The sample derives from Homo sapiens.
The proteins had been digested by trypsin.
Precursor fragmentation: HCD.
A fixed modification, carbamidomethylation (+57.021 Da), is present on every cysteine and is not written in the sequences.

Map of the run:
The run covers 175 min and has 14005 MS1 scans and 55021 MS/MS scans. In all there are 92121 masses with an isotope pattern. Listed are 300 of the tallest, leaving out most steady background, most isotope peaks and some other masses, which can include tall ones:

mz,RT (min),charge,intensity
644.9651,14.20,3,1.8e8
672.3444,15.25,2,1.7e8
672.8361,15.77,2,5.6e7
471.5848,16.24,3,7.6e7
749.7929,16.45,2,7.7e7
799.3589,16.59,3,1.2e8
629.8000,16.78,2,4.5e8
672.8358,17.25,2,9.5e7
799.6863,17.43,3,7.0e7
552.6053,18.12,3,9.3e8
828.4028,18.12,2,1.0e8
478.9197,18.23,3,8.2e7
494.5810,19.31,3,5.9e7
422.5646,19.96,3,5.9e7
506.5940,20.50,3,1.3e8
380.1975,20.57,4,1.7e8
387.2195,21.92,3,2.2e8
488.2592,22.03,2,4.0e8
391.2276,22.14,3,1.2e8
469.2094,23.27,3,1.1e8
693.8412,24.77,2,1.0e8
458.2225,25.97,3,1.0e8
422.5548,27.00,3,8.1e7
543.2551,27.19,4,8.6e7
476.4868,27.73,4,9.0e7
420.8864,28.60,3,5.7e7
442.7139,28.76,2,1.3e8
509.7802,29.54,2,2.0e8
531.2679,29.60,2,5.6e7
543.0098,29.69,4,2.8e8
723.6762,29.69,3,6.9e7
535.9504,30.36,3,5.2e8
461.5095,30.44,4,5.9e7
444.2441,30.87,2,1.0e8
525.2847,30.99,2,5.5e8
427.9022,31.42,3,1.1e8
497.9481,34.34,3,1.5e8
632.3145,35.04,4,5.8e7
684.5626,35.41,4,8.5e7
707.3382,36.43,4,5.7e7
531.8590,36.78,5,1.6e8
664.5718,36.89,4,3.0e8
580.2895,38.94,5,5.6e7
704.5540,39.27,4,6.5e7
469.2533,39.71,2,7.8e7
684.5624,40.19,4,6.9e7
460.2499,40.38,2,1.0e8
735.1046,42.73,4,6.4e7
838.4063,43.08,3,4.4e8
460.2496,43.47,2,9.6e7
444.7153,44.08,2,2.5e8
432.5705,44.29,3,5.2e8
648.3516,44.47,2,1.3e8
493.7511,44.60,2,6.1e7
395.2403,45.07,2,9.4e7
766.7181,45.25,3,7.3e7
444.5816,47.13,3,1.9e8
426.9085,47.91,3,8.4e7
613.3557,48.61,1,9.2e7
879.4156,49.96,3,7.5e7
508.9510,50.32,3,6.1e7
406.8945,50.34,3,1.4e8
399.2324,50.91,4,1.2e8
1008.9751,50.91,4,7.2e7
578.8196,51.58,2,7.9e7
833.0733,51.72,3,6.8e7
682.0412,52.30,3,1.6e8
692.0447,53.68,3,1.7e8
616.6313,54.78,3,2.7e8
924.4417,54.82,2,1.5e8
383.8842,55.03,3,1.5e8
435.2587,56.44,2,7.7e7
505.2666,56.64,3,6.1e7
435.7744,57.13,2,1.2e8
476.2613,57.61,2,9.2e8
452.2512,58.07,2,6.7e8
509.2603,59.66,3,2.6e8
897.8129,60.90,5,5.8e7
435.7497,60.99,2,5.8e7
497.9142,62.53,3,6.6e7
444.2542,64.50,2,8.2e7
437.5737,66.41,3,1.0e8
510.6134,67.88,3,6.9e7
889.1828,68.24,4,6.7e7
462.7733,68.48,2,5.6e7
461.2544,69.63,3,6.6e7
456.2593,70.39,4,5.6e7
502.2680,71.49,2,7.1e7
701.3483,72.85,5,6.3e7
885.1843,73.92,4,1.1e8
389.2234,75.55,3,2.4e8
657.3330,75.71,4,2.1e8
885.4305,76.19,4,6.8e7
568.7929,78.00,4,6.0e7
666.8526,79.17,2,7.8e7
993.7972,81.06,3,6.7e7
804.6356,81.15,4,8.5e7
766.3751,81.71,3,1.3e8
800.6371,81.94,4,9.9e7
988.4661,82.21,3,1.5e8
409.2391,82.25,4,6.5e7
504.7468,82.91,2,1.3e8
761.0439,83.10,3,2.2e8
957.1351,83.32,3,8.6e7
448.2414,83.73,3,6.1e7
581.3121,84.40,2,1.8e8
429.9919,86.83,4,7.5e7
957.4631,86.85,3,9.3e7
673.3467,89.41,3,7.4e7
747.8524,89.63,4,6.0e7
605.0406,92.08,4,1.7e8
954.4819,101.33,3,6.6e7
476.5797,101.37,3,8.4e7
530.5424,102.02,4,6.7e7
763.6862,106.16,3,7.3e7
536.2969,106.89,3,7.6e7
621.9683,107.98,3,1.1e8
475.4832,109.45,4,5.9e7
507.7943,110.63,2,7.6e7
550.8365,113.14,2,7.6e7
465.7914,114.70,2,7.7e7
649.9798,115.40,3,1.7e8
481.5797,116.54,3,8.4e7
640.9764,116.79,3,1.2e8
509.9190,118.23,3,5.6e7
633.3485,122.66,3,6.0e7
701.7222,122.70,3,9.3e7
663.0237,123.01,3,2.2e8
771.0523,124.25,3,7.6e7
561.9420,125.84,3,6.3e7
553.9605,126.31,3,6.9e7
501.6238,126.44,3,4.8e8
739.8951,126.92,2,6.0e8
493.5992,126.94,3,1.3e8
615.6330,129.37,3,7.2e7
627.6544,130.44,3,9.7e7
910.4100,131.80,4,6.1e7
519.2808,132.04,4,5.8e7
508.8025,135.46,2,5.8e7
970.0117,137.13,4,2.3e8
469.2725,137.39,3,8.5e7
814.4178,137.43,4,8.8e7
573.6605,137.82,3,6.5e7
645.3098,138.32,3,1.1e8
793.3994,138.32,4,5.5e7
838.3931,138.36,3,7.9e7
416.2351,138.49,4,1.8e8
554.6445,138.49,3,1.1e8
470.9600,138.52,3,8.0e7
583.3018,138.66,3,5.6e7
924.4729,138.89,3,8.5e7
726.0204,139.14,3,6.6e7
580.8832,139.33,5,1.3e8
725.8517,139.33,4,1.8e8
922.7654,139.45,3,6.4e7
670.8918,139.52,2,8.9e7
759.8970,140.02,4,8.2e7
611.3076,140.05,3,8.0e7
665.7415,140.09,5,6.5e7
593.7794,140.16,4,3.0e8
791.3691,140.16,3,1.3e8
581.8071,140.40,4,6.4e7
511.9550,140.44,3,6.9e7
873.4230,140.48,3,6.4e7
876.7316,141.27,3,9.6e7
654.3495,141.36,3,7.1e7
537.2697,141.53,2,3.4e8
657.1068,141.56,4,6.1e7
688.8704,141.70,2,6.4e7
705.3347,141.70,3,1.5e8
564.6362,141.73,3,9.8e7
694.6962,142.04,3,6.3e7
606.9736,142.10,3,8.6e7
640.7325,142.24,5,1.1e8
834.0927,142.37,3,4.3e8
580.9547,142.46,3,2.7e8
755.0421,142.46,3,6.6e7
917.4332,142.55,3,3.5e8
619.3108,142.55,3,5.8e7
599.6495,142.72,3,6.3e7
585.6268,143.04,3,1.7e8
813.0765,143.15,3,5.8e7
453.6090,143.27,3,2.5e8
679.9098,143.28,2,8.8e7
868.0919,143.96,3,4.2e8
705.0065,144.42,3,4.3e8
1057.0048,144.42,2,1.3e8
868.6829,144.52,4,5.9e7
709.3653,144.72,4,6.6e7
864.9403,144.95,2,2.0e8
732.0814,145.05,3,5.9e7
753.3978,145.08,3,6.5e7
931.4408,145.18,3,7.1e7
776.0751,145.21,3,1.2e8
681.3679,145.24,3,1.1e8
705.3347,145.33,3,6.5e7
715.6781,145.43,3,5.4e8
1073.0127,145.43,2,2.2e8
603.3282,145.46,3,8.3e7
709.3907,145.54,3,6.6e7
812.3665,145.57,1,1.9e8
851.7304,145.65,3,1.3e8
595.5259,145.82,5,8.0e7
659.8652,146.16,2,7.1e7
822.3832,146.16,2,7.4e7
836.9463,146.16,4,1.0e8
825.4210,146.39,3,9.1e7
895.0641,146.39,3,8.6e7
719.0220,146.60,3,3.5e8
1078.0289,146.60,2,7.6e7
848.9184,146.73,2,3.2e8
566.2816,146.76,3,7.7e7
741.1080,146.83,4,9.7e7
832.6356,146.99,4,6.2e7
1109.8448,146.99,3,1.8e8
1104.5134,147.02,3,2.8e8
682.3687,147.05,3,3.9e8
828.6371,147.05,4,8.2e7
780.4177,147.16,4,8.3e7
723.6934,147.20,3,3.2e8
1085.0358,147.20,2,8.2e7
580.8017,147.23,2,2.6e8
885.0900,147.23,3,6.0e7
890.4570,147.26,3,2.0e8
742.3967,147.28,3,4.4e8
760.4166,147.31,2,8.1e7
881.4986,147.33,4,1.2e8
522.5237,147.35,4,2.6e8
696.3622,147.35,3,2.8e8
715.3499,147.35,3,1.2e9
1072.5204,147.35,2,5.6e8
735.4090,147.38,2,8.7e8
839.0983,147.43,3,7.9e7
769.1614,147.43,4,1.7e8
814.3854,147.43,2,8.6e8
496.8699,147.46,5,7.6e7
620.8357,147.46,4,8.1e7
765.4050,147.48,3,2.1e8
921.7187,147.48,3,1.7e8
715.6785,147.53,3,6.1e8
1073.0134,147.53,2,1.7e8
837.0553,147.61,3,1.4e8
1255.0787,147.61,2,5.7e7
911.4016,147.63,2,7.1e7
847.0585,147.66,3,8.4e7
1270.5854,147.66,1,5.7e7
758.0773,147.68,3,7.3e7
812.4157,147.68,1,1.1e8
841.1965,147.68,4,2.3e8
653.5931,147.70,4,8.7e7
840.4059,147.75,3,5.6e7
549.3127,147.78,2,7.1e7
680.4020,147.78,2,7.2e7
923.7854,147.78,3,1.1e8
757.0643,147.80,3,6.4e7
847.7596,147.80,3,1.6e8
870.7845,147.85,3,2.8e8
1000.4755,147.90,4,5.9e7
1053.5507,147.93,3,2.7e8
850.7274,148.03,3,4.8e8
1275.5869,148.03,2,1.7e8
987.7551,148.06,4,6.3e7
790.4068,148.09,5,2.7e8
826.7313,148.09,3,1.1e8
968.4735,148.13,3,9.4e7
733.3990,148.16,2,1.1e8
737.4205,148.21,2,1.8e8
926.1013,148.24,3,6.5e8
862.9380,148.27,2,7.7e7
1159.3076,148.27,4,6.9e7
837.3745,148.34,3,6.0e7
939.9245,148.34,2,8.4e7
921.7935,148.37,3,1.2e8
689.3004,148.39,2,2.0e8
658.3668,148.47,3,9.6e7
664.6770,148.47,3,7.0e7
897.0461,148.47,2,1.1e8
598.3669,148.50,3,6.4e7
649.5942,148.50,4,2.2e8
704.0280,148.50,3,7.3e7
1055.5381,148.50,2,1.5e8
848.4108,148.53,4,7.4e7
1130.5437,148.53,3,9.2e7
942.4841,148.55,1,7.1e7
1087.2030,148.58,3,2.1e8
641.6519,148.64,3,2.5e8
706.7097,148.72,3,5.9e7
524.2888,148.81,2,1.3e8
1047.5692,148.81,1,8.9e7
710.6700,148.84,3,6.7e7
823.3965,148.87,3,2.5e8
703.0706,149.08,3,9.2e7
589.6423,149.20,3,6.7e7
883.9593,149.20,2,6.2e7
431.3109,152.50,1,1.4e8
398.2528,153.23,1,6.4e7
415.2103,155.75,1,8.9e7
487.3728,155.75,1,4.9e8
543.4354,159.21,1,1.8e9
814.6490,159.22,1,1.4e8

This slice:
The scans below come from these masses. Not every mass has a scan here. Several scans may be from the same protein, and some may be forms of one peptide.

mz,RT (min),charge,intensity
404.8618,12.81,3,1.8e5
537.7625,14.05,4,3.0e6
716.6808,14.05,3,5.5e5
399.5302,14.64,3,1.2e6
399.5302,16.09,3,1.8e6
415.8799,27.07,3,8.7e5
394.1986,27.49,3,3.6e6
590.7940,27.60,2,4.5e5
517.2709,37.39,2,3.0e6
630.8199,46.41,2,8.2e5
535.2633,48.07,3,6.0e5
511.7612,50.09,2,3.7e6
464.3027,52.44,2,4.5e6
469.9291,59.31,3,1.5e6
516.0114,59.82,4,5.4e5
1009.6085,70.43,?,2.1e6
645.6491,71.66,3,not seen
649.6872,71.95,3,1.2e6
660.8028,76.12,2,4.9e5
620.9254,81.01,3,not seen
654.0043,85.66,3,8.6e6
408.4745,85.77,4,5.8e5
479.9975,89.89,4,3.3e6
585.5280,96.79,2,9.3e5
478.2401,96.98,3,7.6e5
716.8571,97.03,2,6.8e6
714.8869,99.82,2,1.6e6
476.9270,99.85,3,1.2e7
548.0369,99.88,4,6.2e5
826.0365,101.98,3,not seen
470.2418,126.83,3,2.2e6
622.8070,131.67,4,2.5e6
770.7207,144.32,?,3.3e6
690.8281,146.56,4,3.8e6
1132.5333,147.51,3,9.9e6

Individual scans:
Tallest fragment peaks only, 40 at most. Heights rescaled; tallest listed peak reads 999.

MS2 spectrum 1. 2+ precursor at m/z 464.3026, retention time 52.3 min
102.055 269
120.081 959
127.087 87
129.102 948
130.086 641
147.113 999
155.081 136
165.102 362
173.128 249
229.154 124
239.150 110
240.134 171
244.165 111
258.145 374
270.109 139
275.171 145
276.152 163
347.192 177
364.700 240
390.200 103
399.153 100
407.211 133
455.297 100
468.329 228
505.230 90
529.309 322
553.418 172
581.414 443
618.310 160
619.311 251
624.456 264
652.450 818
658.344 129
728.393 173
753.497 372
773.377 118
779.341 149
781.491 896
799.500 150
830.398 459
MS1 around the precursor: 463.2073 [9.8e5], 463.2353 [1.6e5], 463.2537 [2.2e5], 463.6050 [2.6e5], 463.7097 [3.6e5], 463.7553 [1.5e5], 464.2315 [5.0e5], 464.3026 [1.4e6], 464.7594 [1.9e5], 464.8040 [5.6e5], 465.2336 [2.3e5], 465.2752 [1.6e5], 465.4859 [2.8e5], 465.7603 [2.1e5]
Candidate peptides:
1) VRLVIAEK [0.99]
Protein: Ganglioside-induced differentiation-associated protein 1 (GDAP1, Q8TB36) (or a close relative)
Peak labels:
ion	m/z
imm E	102.055
y1-H2O+	129.102
y1-NH3+	130.086
y1+	147.113
b2-NH3+	239.150
y2-H2O+	258.145
y2+	276.152
y3+	347.192
precursor-H2O++	455.297
b4+	468.329
a5+	553.418
b5+	581.414
a6+	624.456
b6+	652.450
a7+	753.497
b7+	781.491

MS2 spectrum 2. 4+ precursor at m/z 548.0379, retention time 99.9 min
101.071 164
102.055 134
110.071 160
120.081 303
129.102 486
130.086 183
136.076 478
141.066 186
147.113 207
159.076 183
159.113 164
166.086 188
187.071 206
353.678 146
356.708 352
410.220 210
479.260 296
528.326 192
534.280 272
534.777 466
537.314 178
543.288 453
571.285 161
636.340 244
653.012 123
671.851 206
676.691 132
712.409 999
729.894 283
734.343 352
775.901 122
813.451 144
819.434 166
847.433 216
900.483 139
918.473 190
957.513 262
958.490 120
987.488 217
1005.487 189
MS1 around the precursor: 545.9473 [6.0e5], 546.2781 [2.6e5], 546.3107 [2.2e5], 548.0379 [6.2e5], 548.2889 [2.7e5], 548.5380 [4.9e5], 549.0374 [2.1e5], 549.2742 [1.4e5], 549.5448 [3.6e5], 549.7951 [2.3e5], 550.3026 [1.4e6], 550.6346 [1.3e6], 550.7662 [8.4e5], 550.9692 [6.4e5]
Candidate peptides:
1) ADVERYIASVQGSTPSPRQK [0.99]
Protein: E3 SUMO-protein ligase RanBP2 (RANBP2, P49792)
Peak labels:
ion	m/z
imm Q	101.071
imm E	102.055
y1-H2O+	129.102
y1-NH3+	130.086
imm Y	136.076
y1+	147.113
a2+	159.076
b2+	187.071
y6++	356.708
y9++	479.260
y4+	528.326
y10-H2O++	534.280
y10-NH3++	534.777
y10++	543.288
b5+	571.285
y12++	636.340
y13++	671.851
y6+	712.409
b6+	734.343
y7+	813.451
a7+	819.434
b7+	847.433
y8+	900.483
b8+	918.473
y9+	957.513
b9-H2O+	987.488
b9+	1005.487

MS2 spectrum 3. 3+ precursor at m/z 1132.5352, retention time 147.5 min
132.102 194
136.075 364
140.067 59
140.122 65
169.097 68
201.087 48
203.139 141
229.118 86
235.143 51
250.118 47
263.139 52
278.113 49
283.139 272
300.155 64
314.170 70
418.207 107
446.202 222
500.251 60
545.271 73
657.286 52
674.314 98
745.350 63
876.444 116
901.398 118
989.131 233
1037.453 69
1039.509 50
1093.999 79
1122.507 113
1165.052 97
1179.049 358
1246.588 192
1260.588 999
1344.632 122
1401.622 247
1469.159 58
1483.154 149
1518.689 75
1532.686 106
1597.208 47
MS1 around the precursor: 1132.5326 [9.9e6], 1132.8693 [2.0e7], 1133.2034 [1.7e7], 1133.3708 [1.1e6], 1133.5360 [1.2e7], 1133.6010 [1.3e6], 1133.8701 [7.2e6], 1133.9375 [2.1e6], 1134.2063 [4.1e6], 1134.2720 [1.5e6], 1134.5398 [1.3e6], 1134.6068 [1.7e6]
Candidate peptides:
1) LGEEDEQGWCRGRLDSGQLGLYPANYVEAI [0.90]
Protein: Protein kinase C and casein kinase substrate in neurons protein 1 (PACSIN1, Q9BY11)
Peak labels:
ion	m/z
y1+	132.102
imm Y	136.075
int PA	169.097
int EA	201.087
y2+	203.139
int LD	229.118
int YV-CO	235.143
int NY-CO	250.118
int YV	263.139
int NY	278.113
int PAN	283.139
b3+	300.155
y3-H2O+	314.170
int YPAN	446.202
int PANYV	545.271
int PANYVE	674.314
y8+	876.444
b15++	901.398
b18++	1037.453
y9+	1039.509
b19++	1093.999
b20++	1122.507
b21++	1179.049
b22++	1260.588
b24++	1344.632

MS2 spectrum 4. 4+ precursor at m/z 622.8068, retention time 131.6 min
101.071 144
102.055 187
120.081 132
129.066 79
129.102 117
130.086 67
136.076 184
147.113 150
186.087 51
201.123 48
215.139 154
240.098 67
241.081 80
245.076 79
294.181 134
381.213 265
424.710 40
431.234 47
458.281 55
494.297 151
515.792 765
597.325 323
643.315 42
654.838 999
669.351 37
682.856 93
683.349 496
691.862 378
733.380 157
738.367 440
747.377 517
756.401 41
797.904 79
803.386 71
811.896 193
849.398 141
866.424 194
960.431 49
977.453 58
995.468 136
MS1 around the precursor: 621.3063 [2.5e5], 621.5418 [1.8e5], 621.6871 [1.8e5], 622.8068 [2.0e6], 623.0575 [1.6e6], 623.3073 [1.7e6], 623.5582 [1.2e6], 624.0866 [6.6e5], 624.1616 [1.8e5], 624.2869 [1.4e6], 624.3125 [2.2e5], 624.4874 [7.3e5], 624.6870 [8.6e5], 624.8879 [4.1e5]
Candidate peptides:
1) GVRVRALYDYDGQEQDELSFK [0.99]
Protein: Protein kinase C and casein kinase substrate in neurons protein 1 (PACSIN1, Q9BY11)
Peak labels:
ion	m/z
imm Q	101.071
imm E	102.055
imm F	120.081
a2+	129.102
y1-NH3+	130.086
imm Y	136.076
y1+	147.113
int GQ	186.087
int LS	201.123
int DE	245.076
y2+	294.181
y3+	381.213
y7-H2O++	424.710
b8++	458.281
y4+	494.297
b9++	515.792
b10++	597.325
b11++	654.838
b12++	683.349
y6+	738.367
b13++	747.377
b14-NH3++	803.386
b14++	811.896
y7-NH3+	849.398
y7+	866.424
y8-H2O+	977.453
y8+	995.468

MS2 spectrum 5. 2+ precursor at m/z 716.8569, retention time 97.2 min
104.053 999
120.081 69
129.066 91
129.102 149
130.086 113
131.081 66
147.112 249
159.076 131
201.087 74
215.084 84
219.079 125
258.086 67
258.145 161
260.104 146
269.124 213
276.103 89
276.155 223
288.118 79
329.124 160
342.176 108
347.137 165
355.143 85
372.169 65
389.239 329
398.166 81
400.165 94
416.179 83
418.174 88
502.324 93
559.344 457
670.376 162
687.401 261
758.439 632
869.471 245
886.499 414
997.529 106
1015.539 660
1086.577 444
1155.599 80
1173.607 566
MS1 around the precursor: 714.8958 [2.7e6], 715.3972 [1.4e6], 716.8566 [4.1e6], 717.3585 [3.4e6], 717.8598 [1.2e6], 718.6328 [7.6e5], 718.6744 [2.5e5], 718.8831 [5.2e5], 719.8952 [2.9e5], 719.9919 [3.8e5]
Candidate peptides:
1) AGMSAEQAQGLLEK [0.99]
Protein: Glutathione S-transferase kappa 1 (GSTK1, Q9Y2Q3)
Peak labels:
ion	m/z
imm M	104.053
b2+	129.066
y1-H2O+	129.102
y1-NH3+	130.086
int SA-CO	131.081
y1+	147.112
int SA	159.076
int AE	201.087
int MS	219.079
y2-H2O+	258.145
b3+	260.104
int GMS	276.103
y2+	276.155
int SAE	288.118
b4-H2O+	329.124
b4+	347.137
y3+	389.239
b5-H2O+	400.165
int SAEQ	416.179
b5+	418.174
y4+	502.324
y5+	559.344
y6-NH3+	670.376
y6+	687.401
y7+	758.439
y8-NH3+	869.471
y8+	886.499
y9-H2O+	997.529
y9+	1015.539
y10+	1086.577
y11-H2O+	1155.599
y11+	1173.607

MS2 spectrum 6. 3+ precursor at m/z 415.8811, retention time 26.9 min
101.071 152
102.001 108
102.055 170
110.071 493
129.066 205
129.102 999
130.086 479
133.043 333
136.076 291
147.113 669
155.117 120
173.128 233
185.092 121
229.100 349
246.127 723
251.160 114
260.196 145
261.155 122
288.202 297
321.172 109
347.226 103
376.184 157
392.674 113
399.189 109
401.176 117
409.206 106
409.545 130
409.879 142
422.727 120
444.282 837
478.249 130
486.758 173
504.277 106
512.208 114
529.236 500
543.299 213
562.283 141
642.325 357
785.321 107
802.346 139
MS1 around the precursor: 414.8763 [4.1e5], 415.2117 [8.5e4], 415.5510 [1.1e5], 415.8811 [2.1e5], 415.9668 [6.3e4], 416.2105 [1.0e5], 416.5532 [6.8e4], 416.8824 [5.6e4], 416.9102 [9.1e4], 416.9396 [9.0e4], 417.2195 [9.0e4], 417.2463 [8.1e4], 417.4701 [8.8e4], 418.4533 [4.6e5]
Candidate peptides:
1) CLQREDPSLK [0.99]
Protein: Ribosome-releasing factor 2, mitochondrial (GFM2, Q969S9)
Peak labels:
ion	m/z
imm Q	101.071
imm E	102.055
y1-H2O+	129.102
y1-NH3+	130.086
a1+	133.043
y1+	147.113
int PS	185.092
a2+	246.127
y2+	260.196
y3+	347.226
b6-H2O++	392.674
int RED	401.176
precursor-H2O+++	409.879
y7++	422.727
y4+	444.282
y8-NH3++	478.249
y8++	486.758
int QRED	529.236
y9++	543.299
b6-NH3+	785.321
b6+	802.346

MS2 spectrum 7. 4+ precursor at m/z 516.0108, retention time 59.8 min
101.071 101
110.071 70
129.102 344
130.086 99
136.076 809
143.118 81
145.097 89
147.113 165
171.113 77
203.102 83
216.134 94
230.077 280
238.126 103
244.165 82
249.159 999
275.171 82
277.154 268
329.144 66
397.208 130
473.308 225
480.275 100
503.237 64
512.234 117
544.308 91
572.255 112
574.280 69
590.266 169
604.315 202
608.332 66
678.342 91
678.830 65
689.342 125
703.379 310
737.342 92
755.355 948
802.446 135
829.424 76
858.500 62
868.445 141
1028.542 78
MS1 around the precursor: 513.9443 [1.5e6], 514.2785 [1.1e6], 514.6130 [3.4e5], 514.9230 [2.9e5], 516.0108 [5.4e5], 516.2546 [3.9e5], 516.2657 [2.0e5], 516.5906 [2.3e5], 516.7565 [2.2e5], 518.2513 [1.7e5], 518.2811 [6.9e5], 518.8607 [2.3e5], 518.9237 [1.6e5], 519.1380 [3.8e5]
Candidate peptides:
1) SRCVSVQTDPTDEIPTKK [0.90]
Protein: Protein SON (SON, P18583)
Peak labels:
ion	m/z
imm Q	101.071
y1-H2O+	129.102
y1-NH3+	130.086
y1+	147.113
y4+	473.308
b4+	503.237
b5-H2O+	572.255
b5+	590.266
y12-NH3++	678.342
b6+	689.342
y15++	829.424
y9+	1028.542

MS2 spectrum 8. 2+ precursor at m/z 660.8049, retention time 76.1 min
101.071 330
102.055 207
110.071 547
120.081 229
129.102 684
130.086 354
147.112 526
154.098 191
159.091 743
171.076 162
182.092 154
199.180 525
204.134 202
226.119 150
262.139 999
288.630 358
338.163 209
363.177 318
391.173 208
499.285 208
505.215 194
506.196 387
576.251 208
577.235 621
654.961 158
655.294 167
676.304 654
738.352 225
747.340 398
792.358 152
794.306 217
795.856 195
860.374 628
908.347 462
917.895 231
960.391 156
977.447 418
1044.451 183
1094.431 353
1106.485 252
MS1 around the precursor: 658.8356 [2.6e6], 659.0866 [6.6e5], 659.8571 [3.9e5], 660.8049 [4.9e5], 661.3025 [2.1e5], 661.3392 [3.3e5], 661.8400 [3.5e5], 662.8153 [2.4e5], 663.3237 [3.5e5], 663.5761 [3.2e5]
Candidate peptides:
1) LLWNCNSNDGK [0.99]
Protein: Ribosome-releasing factor 2, mitochondrial (GFM2, Q969S9)
Peak labels:
ion	m/z
y1-H2O+	129.102
y1-NH3+	130.086
y1+	147.112
imm W	159.091
a2+	199.180
y2+	204.134
y7+	794.306
y8+	908.347
y9+	1094.431

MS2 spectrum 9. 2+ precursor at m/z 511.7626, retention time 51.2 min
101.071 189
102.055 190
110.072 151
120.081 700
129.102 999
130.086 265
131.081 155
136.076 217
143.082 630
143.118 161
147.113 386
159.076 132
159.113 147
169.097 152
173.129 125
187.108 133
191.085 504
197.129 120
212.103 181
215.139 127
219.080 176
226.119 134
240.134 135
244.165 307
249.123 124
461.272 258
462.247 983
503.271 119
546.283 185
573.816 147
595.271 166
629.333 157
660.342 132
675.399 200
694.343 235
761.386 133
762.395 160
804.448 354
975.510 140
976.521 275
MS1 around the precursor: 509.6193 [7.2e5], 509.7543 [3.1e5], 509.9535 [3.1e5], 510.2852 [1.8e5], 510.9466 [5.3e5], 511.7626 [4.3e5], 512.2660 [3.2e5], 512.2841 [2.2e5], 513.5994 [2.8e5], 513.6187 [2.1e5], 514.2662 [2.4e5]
Candidate peptides:
1) SMETITNVK [0.98]
Protein: Zinc finger FYVE domain-containing protein 9 (ZFYVE9, O95405)
Peak labels:
ion	m/z
imm E	102.055
y1-H2O+	129.102
y1-NH3+	130.086
y1+	147.113
a2+	191.085
b2+	219.080
y4+	461.272
y6+	675.399
y7+	804.448

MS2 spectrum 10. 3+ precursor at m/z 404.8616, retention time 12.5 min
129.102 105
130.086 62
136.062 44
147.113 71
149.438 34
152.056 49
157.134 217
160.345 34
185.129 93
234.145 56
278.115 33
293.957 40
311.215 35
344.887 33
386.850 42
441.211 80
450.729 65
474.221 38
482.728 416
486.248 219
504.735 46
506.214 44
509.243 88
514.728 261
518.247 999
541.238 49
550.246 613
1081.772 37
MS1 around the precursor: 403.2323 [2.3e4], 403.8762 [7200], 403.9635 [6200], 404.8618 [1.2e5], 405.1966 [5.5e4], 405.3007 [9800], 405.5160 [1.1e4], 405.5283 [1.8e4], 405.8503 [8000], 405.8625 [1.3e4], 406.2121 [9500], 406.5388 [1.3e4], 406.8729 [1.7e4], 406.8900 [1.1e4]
Candidate peptides:
1) LAM[Oxidation]TREM[Oxidation]NSK [0.99]
Protein: Protein kinase C and casein kinase substrate in neurons protein 1 (PACSIN1, Q9BY11)
Peak labels:
ion	m/z
y1-H2O+	129.102
y1-NH3+	130.086
y1+	147.113
a2+	157.134
b2+	185.129
y2+	234.145
y7++	441.211
y8-CH4SO++	482.728
y8-NH3++	506.214
y8++	514.728
y9-CH4SO++	518.247
y9-H2O++	541.238
y9++	550.246

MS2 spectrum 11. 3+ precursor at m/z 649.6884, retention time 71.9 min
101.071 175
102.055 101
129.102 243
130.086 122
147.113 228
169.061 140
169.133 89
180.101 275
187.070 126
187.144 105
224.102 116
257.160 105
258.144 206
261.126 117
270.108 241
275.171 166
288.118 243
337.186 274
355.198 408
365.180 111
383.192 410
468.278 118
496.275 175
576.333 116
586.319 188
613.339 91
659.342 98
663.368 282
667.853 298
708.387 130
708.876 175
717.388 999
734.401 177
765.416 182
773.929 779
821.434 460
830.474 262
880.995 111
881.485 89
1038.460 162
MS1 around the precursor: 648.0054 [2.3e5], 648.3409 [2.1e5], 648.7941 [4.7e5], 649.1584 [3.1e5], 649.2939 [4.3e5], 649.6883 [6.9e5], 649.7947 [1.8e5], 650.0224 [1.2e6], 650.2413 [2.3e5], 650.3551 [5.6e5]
Candidate peptides:
1) EGTLIVRQTQSASSTLQK [0.99]
Protein: Mitogen-activated protein kinase kinase kinase kinase 4 (MAP4K4, O95819)
Peak labels:
ion	m/z
imm Q	101.071
a1+	102.055
y1-H2O+	129.102
y1-NH3+	130.086
y1+	147.113
b2-H2O+	169.061
b2+	187.070
y2-H2O+	257.160
y2-NH3+	258.144
b3-H2O+	270.108
y2+	275.171
b3+	288.118
b4-H2O+	383.192
b5-H2O+	496.275
y5+	576.333
y12-NH3++	659.342
y6+	663.368
y12++	667.853
y13-H2O++	708.387
y13-NH3++	708.876
y13++	717.388
y7+	734.401
y14-NH3++	765.416
y14++	773.929
y8+	821.434
y15++	830.474
y16++	880.995

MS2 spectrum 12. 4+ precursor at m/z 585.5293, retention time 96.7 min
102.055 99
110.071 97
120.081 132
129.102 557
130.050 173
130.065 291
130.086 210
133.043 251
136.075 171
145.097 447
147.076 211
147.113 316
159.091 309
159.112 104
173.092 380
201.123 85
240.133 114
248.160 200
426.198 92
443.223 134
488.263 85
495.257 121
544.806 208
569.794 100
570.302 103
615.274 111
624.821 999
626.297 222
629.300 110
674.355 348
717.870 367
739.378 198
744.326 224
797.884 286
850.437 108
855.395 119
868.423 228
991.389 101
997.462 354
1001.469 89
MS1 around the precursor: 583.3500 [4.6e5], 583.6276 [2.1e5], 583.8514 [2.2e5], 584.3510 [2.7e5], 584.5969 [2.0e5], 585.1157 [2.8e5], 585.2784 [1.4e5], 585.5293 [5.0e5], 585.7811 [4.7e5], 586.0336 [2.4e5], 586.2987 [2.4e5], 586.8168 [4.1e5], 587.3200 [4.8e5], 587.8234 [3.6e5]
Candidate peptides:
1) KEGQWDCSVCLVRNEASATK isolated at M+1 [0.99]
Protein: E3 SUMO-protein ligase RanBP2 (RANBP2, P49792)
Peak labels:
ion	m/z
imm E	102.055
y1-H2O+	129.102
y1-NH3+	130.086
imm C(cam)	133.043
int AT-CO	145.097
y1+	147.113
imm W	159.091
int AT	173.092
b2-H2O+	240.133
y2+	248.160
b4-NH3+	426.198
b4+	443.223
y9++	488.263
y10++	544.806
y11++	624.821
b5+	629.300
y12++	674.355
y13++	717.870
b6+	744.326
y14++	797.884
y15++	855.395
b8+	991.389

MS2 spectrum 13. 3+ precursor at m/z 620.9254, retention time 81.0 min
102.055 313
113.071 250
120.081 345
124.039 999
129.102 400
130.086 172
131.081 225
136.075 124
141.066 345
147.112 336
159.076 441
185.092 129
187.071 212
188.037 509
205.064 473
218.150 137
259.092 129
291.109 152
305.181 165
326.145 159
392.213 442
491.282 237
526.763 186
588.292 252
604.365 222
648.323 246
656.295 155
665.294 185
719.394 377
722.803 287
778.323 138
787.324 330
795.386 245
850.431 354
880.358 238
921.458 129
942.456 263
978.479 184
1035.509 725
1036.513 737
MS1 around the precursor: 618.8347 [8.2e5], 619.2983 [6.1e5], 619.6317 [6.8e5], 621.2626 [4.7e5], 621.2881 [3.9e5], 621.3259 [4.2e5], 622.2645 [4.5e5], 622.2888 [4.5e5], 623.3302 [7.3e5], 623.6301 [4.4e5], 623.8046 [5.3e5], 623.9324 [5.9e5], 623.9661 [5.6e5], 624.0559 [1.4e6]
Candidate peptides:
1) TGEEDEEEFFCNRAK [0.99]
Protein: E3 SUMO-protein ligase RanBP2 (RANBP2, P49792)
Peak labels:
ion	m/z
imm E	102.055
imm F	120.081
y1-H2O+	129.102
y1-NH3+	130.086
a2+	131.081
b2-H2O+	141.066
y1+	147.112
b2+	159.076
y2+	218.150
y5+	648.323
y10-H2O++	656.295
y10++	665.294
y11++	722.803
y12-H2O++	778.323
y12++	787.324
y6+	795.386
y14++	880.358
y7+	942.456

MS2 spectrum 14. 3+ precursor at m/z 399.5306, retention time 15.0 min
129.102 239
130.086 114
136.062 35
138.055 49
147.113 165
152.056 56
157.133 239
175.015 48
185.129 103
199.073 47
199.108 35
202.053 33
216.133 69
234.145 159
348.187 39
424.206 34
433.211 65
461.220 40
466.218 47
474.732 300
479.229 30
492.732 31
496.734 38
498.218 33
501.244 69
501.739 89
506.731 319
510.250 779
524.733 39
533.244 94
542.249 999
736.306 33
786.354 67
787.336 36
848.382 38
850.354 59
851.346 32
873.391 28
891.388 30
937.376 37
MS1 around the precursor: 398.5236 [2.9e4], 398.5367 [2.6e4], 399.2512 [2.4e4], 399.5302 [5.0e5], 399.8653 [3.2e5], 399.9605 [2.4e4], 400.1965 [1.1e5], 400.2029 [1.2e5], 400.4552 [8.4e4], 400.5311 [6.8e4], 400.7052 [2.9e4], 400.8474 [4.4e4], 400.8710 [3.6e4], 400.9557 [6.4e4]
Against scan 10, the neutral mass is about 15.99 Da lighter. The peaks in common include that scan's b2+, y1+ and y2+. Moved by the same mass, divided by the ion's charge: scan 10's y8++ to 506.731, y9++ to 542.249.
Candidate peptides:
1) LAM[Oxidation]TREMNSK [0.98]
Protein: Protein kinase C and casein kinase substrate in neurons protein 1 (PACSIN1, Q9BY11)
Peak labels:
ion	m/z
y1-H2O+	129.102
y1-NH3+	130.086
y1+	147.113
a2+	157.133
b2+	185.129
y2-H2O+	216.133
y2+	234.145
y3+	348.187
y7-H2O++	424.206
b4+	433.211
y4-H2O+	461.220
y8-CH4SO++	474.732
y4+	479.229
y8-NH3++	498.218
y8++	506.731
y9-CH4SO++	510.250
y9-H2O++	533.244
y9++	542.249

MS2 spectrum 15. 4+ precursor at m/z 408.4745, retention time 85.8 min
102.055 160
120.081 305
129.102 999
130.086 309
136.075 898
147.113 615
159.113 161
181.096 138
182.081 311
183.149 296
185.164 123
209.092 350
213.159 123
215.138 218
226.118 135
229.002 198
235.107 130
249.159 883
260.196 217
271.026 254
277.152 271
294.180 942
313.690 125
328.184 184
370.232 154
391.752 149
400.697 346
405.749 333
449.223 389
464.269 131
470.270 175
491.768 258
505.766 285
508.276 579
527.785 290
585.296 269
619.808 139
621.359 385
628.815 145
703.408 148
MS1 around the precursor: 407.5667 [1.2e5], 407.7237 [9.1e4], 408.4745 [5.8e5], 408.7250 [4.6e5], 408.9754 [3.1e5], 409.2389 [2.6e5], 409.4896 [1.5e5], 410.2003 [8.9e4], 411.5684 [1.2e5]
Candidate peptides:
1) NKEGNKEPILVDFK [0.90]
Protein: Protein SON (SON, P18583)
Peak labels:
ion	m/z
imm E	102.055
imm F	120.081
y1-H2O+	129.102
y1-NH3+	130.086
y1+	147.113
b2-NH3+	226.118
y2-NH3+	277.152
y2+	294.180
int LVD	328.184
b7++	400.697
b8++	449.223
b9++	505.766
y4+	508.276
y5+	621.359

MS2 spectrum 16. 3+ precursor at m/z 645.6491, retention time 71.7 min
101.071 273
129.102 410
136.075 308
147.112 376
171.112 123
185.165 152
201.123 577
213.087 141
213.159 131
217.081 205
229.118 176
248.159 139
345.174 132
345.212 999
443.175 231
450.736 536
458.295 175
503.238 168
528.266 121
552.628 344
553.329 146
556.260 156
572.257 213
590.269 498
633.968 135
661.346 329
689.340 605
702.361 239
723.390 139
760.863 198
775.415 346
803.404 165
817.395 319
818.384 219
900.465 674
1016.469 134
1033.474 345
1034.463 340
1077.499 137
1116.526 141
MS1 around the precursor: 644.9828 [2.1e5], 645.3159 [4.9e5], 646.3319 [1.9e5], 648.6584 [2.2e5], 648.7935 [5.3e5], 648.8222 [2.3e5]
Candidate peptides:
1) SRCVSVQTDPTDEIPTK isolated at M+2 [0.99]
Protein: Protein SON (SON, P18583)
Peak labels:
ion	m/z
imm Q	101.071
y1-H2O+	129.102
y1+	147.112
int DP	213.087
int TD	217.081
y2+	248.159
b6++	345.174
y3+	345.212
int PTDE	443.175
y8++	450.736
y4+	458.295
b4+	503.238
int PTDEI	556.260
b5-H2O+	572.257
b5+	590.269
a6+	661.346
b6+	689.340
y6+	702.361
y7+	803.404
b7+	817.395
y8+	900.465
b9+	1033.474
y10+	1116.526

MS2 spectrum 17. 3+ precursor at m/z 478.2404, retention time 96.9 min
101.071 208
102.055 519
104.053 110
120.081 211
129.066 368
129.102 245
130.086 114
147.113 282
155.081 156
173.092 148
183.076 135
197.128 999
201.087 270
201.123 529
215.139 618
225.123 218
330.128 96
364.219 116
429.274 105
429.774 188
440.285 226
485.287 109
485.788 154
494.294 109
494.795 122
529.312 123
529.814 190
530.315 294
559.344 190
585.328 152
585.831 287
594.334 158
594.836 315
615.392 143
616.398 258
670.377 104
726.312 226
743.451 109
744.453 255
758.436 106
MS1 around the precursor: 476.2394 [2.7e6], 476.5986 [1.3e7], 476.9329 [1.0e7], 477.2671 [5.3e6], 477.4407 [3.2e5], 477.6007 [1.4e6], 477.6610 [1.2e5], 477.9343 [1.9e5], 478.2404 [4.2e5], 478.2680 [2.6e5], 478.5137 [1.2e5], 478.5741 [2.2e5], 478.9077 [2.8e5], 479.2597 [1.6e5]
Same neutral mass as scan 5, in a different charge state and at about the same time. Recurring here: that scan's b2+, y1+, y5+ and y7+.
Candidate peptides:
1) AGMSAEQAQGLLEK [0.90]
Protein: Glutathione S-transferase kappa 1 (GSTK1, Q9Y2Q3)
Peak labels:
ion	m/z
a2+	101.071
imm E	102.055
imm M	104.053
b2+	129.066
y1-H2O+	129.102
y1-NH3+	130.086
y1+	147.113
y5+	559.344
y6-NH3+	670.377
y7+	758.436

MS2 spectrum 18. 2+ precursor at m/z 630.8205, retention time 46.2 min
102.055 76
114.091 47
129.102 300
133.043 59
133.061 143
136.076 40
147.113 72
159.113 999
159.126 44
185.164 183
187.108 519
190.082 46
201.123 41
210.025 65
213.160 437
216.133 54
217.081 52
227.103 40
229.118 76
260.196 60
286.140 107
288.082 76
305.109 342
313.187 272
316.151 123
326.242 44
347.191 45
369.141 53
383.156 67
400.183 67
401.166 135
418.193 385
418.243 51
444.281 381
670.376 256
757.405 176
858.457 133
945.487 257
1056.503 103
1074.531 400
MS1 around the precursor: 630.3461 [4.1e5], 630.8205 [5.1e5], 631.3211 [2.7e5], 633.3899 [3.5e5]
Candidate peptides:
1) SVESTSPEPSKI [0.99]
Protein: Protein SON (SON, P18583)
Peak labels:
ion	m/z
imm E	102.055
y1-H2O+	114.091
a2+	159.113
b2+	187.108
int VE-CO	201.123
int SK	216.133
int ES	217.081
int PE	227.103
int VE	229.118
y2+	260.196
int TSP	286.140
int PSK	313.187
b3+	316.151
y4+	444.281
y6+	670.376
y7+	757.405
y8+	858.457
y9+	945.487
y10+	1074.531

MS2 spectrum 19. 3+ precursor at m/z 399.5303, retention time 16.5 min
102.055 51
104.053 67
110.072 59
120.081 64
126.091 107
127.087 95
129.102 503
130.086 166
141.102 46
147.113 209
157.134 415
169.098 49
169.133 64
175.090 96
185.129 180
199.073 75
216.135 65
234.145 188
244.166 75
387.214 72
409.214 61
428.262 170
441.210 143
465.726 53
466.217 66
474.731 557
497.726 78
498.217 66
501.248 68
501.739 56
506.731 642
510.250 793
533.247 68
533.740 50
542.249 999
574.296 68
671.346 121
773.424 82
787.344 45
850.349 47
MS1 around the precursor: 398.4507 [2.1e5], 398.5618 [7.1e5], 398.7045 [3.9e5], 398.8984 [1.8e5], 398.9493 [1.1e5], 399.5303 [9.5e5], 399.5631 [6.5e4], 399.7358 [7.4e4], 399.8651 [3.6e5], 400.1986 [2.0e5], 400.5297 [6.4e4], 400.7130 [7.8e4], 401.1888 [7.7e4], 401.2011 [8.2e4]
Same precursor as scan 14, but 2 min later. A modification may sit on another residue here, which would move the fragments between the two sites. Recurring here: that scan's b2+, y1+, y2+, y8++ and y9++.
Candidate peptides:
1) LAMTREM[Oxidation]NSK [0.95]
Protein: Protein kinase C and casein kinase substrate in neurons protein 1 (PACSIN1, Q9BY11)
Peak labels:
ion	m/z
imm E	102.055
imm M	104.053
y1-H2O+	129.102
y1-NH3+	130.086
y1+	147.113
a2+	157.134
b2+	185.129
y2-H2O+	216.135
y2+	234.145
y7-CH4SO++	409.214
y7++	441.210
y8-CH4SO++	474.731
y8-H2O++	497.726
y8-NH3++	498.217
y8++	506.731
y9-CH4SO++	510.250
y9-H2O++	533.247
y9-NH3++	533.740
y9++	542.249

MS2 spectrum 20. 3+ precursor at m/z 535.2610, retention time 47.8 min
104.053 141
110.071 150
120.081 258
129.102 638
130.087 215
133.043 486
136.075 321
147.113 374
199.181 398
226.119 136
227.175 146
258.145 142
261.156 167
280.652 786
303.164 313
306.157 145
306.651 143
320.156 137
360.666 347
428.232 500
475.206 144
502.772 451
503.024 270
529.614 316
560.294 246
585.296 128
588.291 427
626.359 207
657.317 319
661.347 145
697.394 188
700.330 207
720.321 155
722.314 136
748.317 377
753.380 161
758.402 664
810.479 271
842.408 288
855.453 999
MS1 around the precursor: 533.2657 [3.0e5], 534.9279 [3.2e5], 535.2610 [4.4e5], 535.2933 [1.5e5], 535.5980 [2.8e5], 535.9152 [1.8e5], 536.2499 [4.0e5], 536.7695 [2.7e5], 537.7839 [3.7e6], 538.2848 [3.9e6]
Candidate peptides:
1) TGRCICPPNTIGEK isolated at M+1 [0.90]
Protein: Laminin subunit alpha-2 (LAMA2, P24043)
Peak labels:
ion	m/z
y1-H2O+	129.102
y1-NH3+	130.087
imm C(cam)	133.043
y1+	147.113
y2-H2O+	258.145
y8++	428.232
b4+	475.206
a5+	560.294
b5+	588.291
y6+	661.347
b13-NH3++	720.321
b6+	748.317
y7+	758.402
y8+	855.453

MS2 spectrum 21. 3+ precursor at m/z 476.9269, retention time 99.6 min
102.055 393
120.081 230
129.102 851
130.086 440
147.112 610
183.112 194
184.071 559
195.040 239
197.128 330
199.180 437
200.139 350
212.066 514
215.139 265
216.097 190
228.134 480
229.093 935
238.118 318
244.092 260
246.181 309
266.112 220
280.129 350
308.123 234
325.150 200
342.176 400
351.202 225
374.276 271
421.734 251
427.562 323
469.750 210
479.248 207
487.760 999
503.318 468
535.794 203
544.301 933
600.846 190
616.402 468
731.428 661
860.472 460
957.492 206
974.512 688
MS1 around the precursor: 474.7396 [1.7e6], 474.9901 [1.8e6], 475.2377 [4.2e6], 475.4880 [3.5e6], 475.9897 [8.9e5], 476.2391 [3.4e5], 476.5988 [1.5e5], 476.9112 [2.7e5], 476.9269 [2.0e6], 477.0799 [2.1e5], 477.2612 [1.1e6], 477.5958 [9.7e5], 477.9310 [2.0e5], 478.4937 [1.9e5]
Candidate peptides:
1) NNLLNEDLEKVK [0.99]
Protein: Protein kinase C and casein kinase substrate in neurons protein 1 (PACSIN1, Q9BY11)
Peak labels:
ion	m/z
imm E	102.055
y1-H2O+	129.102
y1-NH3+	130.086
y1+	147.112
int NL-CO	200.139
b2-NH3+	212.066
int NE-CO	216.097
int NL	228.134
b2+	229.093
int NE	244.092
y2+	246.181
b3-NH3+	325.150
b3+	342.176
y3+	374.276
y7-H2O++	421.734
y8-NH3++	479.248
y8++	487.760
y4+	503.318
y9-NH3++	535.794
y9++	544.301
y10++	600.846
y5+	616.402
y6+	731.428
y7+	860.472
y8-NH3+	957.492
y8+	974.512

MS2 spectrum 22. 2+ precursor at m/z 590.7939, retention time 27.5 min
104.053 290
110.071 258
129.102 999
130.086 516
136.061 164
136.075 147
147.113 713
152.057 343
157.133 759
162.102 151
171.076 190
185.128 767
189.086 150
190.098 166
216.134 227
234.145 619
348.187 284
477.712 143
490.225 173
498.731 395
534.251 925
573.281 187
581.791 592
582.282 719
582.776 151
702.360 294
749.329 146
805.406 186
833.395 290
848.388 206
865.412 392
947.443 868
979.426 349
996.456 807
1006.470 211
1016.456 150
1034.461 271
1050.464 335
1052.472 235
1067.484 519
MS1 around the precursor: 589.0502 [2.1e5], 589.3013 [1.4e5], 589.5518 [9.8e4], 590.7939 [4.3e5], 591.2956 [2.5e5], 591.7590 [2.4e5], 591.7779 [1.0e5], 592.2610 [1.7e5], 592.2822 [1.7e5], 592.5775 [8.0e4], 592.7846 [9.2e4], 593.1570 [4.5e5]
Against scan 19, the neutral mass is about 16.00 Da lighter. Recurring here: that scan's b2+, y1+ and y2+. Shifted by that mass, divided by the ion's charge: scan 19's y8++ to 498.731, y9++ to 534.251.
Candidate peptides:
1) LAMTREMNSK [0.99]
Protein: Protein kinase C and casein kinase substrate in neurons protein 1 (PACSIN1, Q9BY11)
Peak labels:
ion	m/z
imm M	104.053
y1-H2O+	129.102
y1-NH3+	130.086
y1+	147.113
a2+	157.133
b2+	185.128
y2-H2O+	216.134
y2+	234.145
y3+	348.187
y8-NH3++	490.225
y8++	498.731
y9++	534.251
precursor-H2O++	581.791
precursor-NH3++	582.282
b6+	702.360
a7+	805.406
b7+	833.395
y7-NH3+	848.388
y7+	865.412
b8+	947.443
y8-NH3+	979.426
y8+	996.456
b9-H2O+	1016.456
b9+	1034.461
y9-NH3+	1050.464
y9+	1067.484

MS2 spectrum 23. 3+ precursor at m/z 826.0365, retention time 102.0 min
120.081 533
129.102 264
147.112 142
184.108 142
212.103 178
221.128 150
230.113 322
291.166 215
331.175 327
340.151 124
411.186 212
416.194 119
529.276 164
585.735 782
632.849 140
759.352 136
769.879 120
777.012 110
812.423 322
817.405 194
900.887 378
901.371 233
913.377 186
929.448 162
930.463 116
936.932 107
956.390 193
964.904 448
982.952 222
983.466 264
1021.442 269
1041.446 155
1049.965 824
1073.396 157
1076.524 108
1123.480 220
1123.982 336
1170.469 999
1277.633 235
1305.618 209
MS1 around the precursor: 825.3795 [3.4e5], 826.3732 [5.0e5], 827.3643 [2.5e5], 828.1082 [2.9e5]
Candidate peptides:
1) AGTFGLQSARGCVPCNCNSFGSK isolated at M+1 [0.90]
Protein: Laminin subunit alpha-2 (LAMA2, P24043)
Peak labels:
ion	m/z
imm F	120.081
y1-H2O+	129.102
y1+	147.112
b3-H2O+	212.103
b3+	230.113
y3+	291.166
b5-H2O+	416.194
b6-H2O+	529.276
y10++	585.735
y16++	900.887
y8+	913.377
y17-NH3++	956.390
y17++	964.904
y18++	1021.442
y19-NH3++	1041.446
y19++	1049.965
y9+	1073.396
y20++	1123.480
y20++ isotope	1123.982
y10+	1170.469
a13+	1277.633
b13+	1305.618

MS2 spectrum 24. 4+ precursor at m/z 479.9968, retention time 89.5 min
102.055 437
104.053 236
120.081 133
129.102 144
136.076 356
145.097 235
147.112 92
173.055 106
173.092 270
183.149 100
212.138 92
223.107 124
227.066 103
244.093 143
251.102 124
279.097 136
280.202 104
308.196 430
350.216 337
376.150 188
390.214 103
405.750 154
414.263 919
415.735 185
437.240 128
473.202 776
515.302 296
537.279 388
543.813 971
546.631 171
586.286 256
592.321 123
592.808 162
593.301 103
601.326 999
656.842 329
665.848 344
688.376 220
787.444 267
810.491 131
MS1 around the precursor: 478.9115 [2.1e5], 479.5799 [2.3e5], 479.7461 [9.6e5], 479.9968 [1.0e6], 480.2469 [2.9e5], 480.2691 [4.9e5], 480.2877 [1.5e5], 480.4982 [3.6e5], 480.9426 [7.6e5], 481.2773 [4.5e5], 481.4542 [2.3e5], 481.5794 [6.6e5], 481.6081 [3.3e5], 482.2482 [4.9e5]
Candidate peptides: unidentified

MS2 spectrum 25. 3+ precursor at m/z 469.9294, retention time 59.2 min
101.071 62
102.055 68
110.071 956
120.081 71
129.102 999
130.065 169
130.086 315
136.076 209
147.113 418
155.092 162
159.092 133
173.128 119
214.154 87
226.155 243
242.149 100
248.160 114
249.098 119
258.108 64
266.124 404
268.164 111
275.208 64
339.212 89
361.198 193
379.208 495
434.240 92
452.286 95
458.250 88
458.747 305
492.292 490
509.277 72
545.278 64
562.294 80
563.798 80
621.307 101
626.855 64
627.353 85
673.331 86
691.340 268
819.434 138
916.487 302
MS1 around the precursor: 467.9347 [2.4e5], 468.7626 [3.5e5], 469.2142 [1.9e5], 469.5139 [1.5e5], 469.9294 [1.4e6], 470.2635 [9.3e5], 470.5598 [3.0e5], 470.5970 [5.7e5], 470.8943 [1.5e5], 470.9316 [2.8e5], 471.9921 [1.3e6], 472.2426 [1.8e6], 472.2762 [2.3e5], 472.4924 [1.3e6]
Candidate peptides:
1) HQILPKEQWTK [0.99]
Protein: Cytochrome b-c1 complex subunit 7 (UQCRB, P14927)
Peak labels:
ion	m/z
imm Q	101.071
imm E	102.055
imm H	110.071
y1-H2O+	129.102
y1-NH3+	130.086
y1+	147.113
imm W	159.092
int QI-CO	214.154
int PK	226.155
int QI	242.149
y2+	248.160
b2-NH3+	249.098
int EQ	258.108
b2+	266.124
b3-H2O+	361.198
b3+	379.208
y3+	434.240
int QILP	452.286
y7++	458.747
b4+	492.292
y4+	562.294
y10-H2O++	626.855
y10-H2O++ isotope	627.353
y5-H2O+	673.331
y5+	691.340
y6+	819.434
y7+	916.487

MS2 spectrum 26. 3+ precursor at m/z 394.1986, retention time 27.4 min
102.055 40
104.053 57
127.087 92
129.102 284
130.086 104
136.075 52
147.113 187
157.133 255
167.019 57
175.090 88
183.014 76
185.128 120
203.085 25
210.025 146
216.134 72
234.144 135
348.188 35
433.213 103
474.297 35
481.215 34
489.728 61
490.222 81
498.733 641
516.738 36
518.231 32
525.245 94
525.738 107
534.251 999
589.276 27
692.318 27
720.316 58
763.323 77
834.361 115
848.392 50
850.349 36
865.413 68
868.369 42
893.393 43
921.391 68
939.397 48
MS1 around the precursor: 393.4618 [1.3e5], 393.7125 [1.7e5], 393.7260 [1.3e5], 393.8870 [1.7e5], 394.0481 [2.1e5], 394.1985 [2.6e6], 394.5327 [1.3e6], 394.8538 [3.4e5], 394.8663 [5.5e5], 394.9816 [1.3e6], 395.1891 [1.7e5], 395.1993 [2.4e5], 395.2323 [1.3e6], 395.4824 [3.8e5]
Same neutral mass as scan 22, in a different charge state and at about the same time. Recurring here: that scan's b2+, y1+, y2+, y3+, y7+, y8++ and y9++.
Candidate peptides:
1) LAMTREMNSK [0.99]
Protein: Protein kinase C and casein kinase substrate in neurons protein 1 (PACSIN1, Q9BY11)
Peak labels:
ion	m/z
imm E	102.055
imm M	104.053
y1-H2O+	129.102
y1-NH3+	130.086
y1+	147.113
a2+	157.133
int AM-CO	175.090
b2+	185.128
int AM	203.085
y2-H2O+	216.134
y2+	234.144
y3+	348.188
y7++	433.213
y8-H2O++	489.728
y8-NH3++	490.222
y8++	498.733
y9-H2O++	525.245
y9-NH3++	525.738
y9++	534.251
y7-NH3+	848.392
y7+	865.413

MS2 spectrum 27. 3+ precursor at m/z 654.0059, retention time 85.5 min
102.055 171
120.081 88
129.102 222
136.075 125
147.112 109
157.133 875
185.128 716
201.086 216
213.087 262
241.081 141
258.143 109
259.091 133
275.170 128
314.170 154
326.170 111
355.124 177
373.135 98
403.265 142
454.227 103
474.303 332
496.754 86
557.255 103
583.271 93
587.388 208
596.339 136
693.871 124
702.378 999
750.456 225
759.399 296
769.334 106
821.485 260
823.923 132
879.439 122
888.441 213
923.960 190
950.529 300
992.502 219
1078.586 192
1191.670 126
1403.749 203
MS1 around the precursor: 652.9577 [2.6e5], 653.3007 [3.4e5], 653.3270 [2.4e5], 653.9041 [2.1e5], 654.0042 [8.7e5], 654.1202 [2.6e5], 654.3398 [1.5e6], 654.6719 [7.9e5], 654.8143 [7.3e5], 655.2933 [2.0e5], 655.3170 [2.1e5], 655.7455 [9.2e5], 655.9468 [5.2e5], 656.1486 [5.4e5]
Candidate peptides:
1) LAEENPDLQEAYIAKQK [0.99]
Protein: Ganglioside-induced differentiation-associated protein 1 (GDAP1, Q8TB36)
Peak labels:
ion	m/z
imm E	102.055
y1-H2O+	129.102
imm Y	136.075
y1+	147.112
a2+	157.133
b2+	185.128
int AE	201.086
int PD	213.087
int EE-H2O	241.081
y2-NH3+	258.143
int EE	259.091
y2+	275.170
b3+	314.170
int PDL	326.170
int EEN-H2O	355.124
int EEN	373.135
y3+	403.265
int PDLQ	454.227
y4+	474.303
b5+	557.255
int PDLQE	583.271
y5+	587.388
y10++	596.339
y12-NH3++	693.871
y12++	702.378
y6+	750.456
y13++	759.399
b7+	769.334
y7+	821.485
y14++	823.923
y15-H2O++	879.439
y15++	888.441
y16++	923.960
y8+	950.529
y9+	1078.586
y10+	1191.670
y12+	1403.749

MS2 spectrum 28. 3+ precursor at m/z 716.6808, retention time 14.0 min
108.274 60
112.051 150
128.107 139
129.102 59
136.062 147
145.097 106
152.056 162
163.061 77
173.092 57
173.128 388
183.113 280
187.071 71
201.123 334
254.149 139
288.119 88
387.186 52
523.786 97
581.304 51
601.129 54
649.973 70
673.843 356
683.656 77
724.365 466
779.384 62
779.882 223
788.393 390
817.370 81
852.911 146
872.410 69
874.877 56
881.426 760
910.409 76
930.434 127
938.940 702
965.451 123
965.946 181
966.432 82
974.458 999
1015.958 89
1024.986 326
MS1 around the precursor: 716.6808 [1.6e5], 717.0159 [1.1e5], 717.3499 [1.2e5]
Candidate peptides:
1) VTADGEQTGQDAERTNTRAK [0.99]
Protein: Laminin subunit alpha-2 (LAMA2, P24043)
Peak labels:
ion	m/z
y1-H2O+	129.102
int TA-CO	145.097
int TA	173.092
a2+	173.128
b2-H2O+	183.113
int AD	187.071
b2+	201.123
b3-H2O+	254.149
int TAD	288.119
b4+	387.186
y9++	523.786
y10++	581.304
y18+++	649.973
y12++	673.843
y19+++	683.656
y13++	724.365
y14-H2O++	779.384
y14-NH3++	779.882
y14++	788.393
y15++	852.911
y16-H2O++	872.410
y16++	881.426
y17-NH3++	930.434
y17++	938.940
y18-H2O++	965.451
b18++	965.946
y18++	974.458
y19++	1024.986

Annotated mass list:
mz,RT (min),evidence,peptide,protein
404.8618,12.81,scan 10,LAM[Oxidation]TREM[Oxidation]NSK,PACSIN1
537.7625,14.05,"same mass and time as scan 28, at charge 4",VTADGEQTGQDAERTNTRAK,LAMA2
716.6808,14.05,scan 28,VTADGEQTGQDAERTNTRAK,LAMA2
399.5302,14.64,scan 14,LAM[Oxidation]TREMNSK,PACSIN1
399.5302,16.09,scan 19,LAMTREM[Oxidation]NSK,PACSIN1
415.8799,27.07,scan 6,CLQREDPSLK,GFM2
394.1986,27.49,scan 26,LAMTREMNSK,PACSIN1
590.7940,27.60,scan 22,LAMTREMNSK,PACSIN1
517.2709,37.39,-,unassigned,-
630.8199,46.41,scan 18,SVESTSPEPSKI,SON
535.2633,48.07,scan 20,TGRCICPPNTIGEK isolated at M+1,LAMA2
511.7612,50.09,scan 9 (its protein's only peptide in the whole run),SMETITNVK,ZFYVE9 (rests on one peptide)
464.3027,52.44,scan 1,VRLVIAEK,GDAP1 (or a close relative)
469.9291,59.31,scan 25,HQILPKEQWTK,UQCRB
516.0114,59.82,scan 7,SRCVSVQTDPTDEIPTKK,SON
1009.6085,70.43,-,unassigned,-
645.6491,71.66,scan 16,SRCVSVQTDPTDEIPTK isolated at M+2,SON
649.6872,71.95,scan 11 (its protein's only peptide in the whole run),EGTLIVRQTQSASSTLQK,MAP4K4 (rests on one peptide)
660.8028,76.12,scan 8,LLWNCNSNDGK,GFM2
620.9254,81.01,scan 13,TGEEDEEEFFCNRAK,RANBP2
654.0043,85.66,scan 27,LAEENPDLQEAYIAKQK,GDAP1
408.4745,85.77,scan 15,NKEGNKEPILVDFK,SON
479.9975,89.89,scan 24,unassigned,-
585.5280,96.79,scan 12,KEGQWDCSVCLVRNEASATK isolated at M+1,RANBP2
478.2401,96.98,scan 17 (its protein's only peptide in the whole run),AGMSAEQAQGLLEK,GSTK1 (rests on one peptide)
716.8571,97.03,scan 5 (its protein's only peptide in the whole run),AGMSAEQAQGLLEK,GSTK1 (rests on one peptide)
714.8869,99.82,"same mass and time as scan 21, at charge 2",NNLLNEDLEKVK,PACSIN1
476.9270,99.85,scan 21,NNLLNEDLEKVK,PACSIN1
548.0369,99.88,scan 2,ADVERYIASVQGSTPSPRQK,RANBP2
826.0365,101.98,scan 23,AGTFGLQSARGCVPCNCNSFGSK isolated at M+1,LAMA2
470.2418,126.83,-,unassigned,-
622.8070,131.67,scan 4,GVRVRALYDYDGQEQDELSFK,PACSIN1
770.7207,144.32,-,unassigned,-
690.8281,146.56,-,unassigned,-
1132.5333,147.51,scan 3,LGEEDEQGWCRGRLDSGQLGLYPANYVEAI,PACSIN1

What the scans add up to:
- Scans 1 and 27: 2 peptides of Ganglioside-induced differentiation-associated protein 1 (GDAP1, Q8TB36). These scans cover residues 40-47 and 174-190 of its 358 residues. 1 of the peptides could also come from a close relative.
- Scans 2, 12 and 13: 3 peptides of E3 SUMO-protein ligase RanBP2 (RANBP2, P49792). These scans cover residues 6-25, 1186-1200 and 1606-1625 of its 3224 residues.
- Scans 3, 4, 10, 14, 19, 21, 22 and 26: 4 peptides of Protein kinase C and casein kinase substrate in neurons protein 1 (PACSIN1, Q9BY11). These scans cover residues 103-114, 169-178, 387-407 and 415-444 of its 444 residues.
- Scans 6 and 8: 2 peptides of Ribosome-releasing factor 2, mitochondrial (GFM2, Q969S9). These scans cover residues 244-254 and 511-520 of its 779 residues.
- Scans 7, 15, 16 and 18: 4 peptides of Protein SON (SON, P18583). These scans cover residues 90-107, 278-289 and 2327-2340 of its 2426 residues.
- Scans 20, 23 and 28: 3 peptides of Laminin subunit alpha-2 (LAMA2, P24043). These scans cover residues 953-975, 1027-1040 and 1657-1676 of its 3122 residues.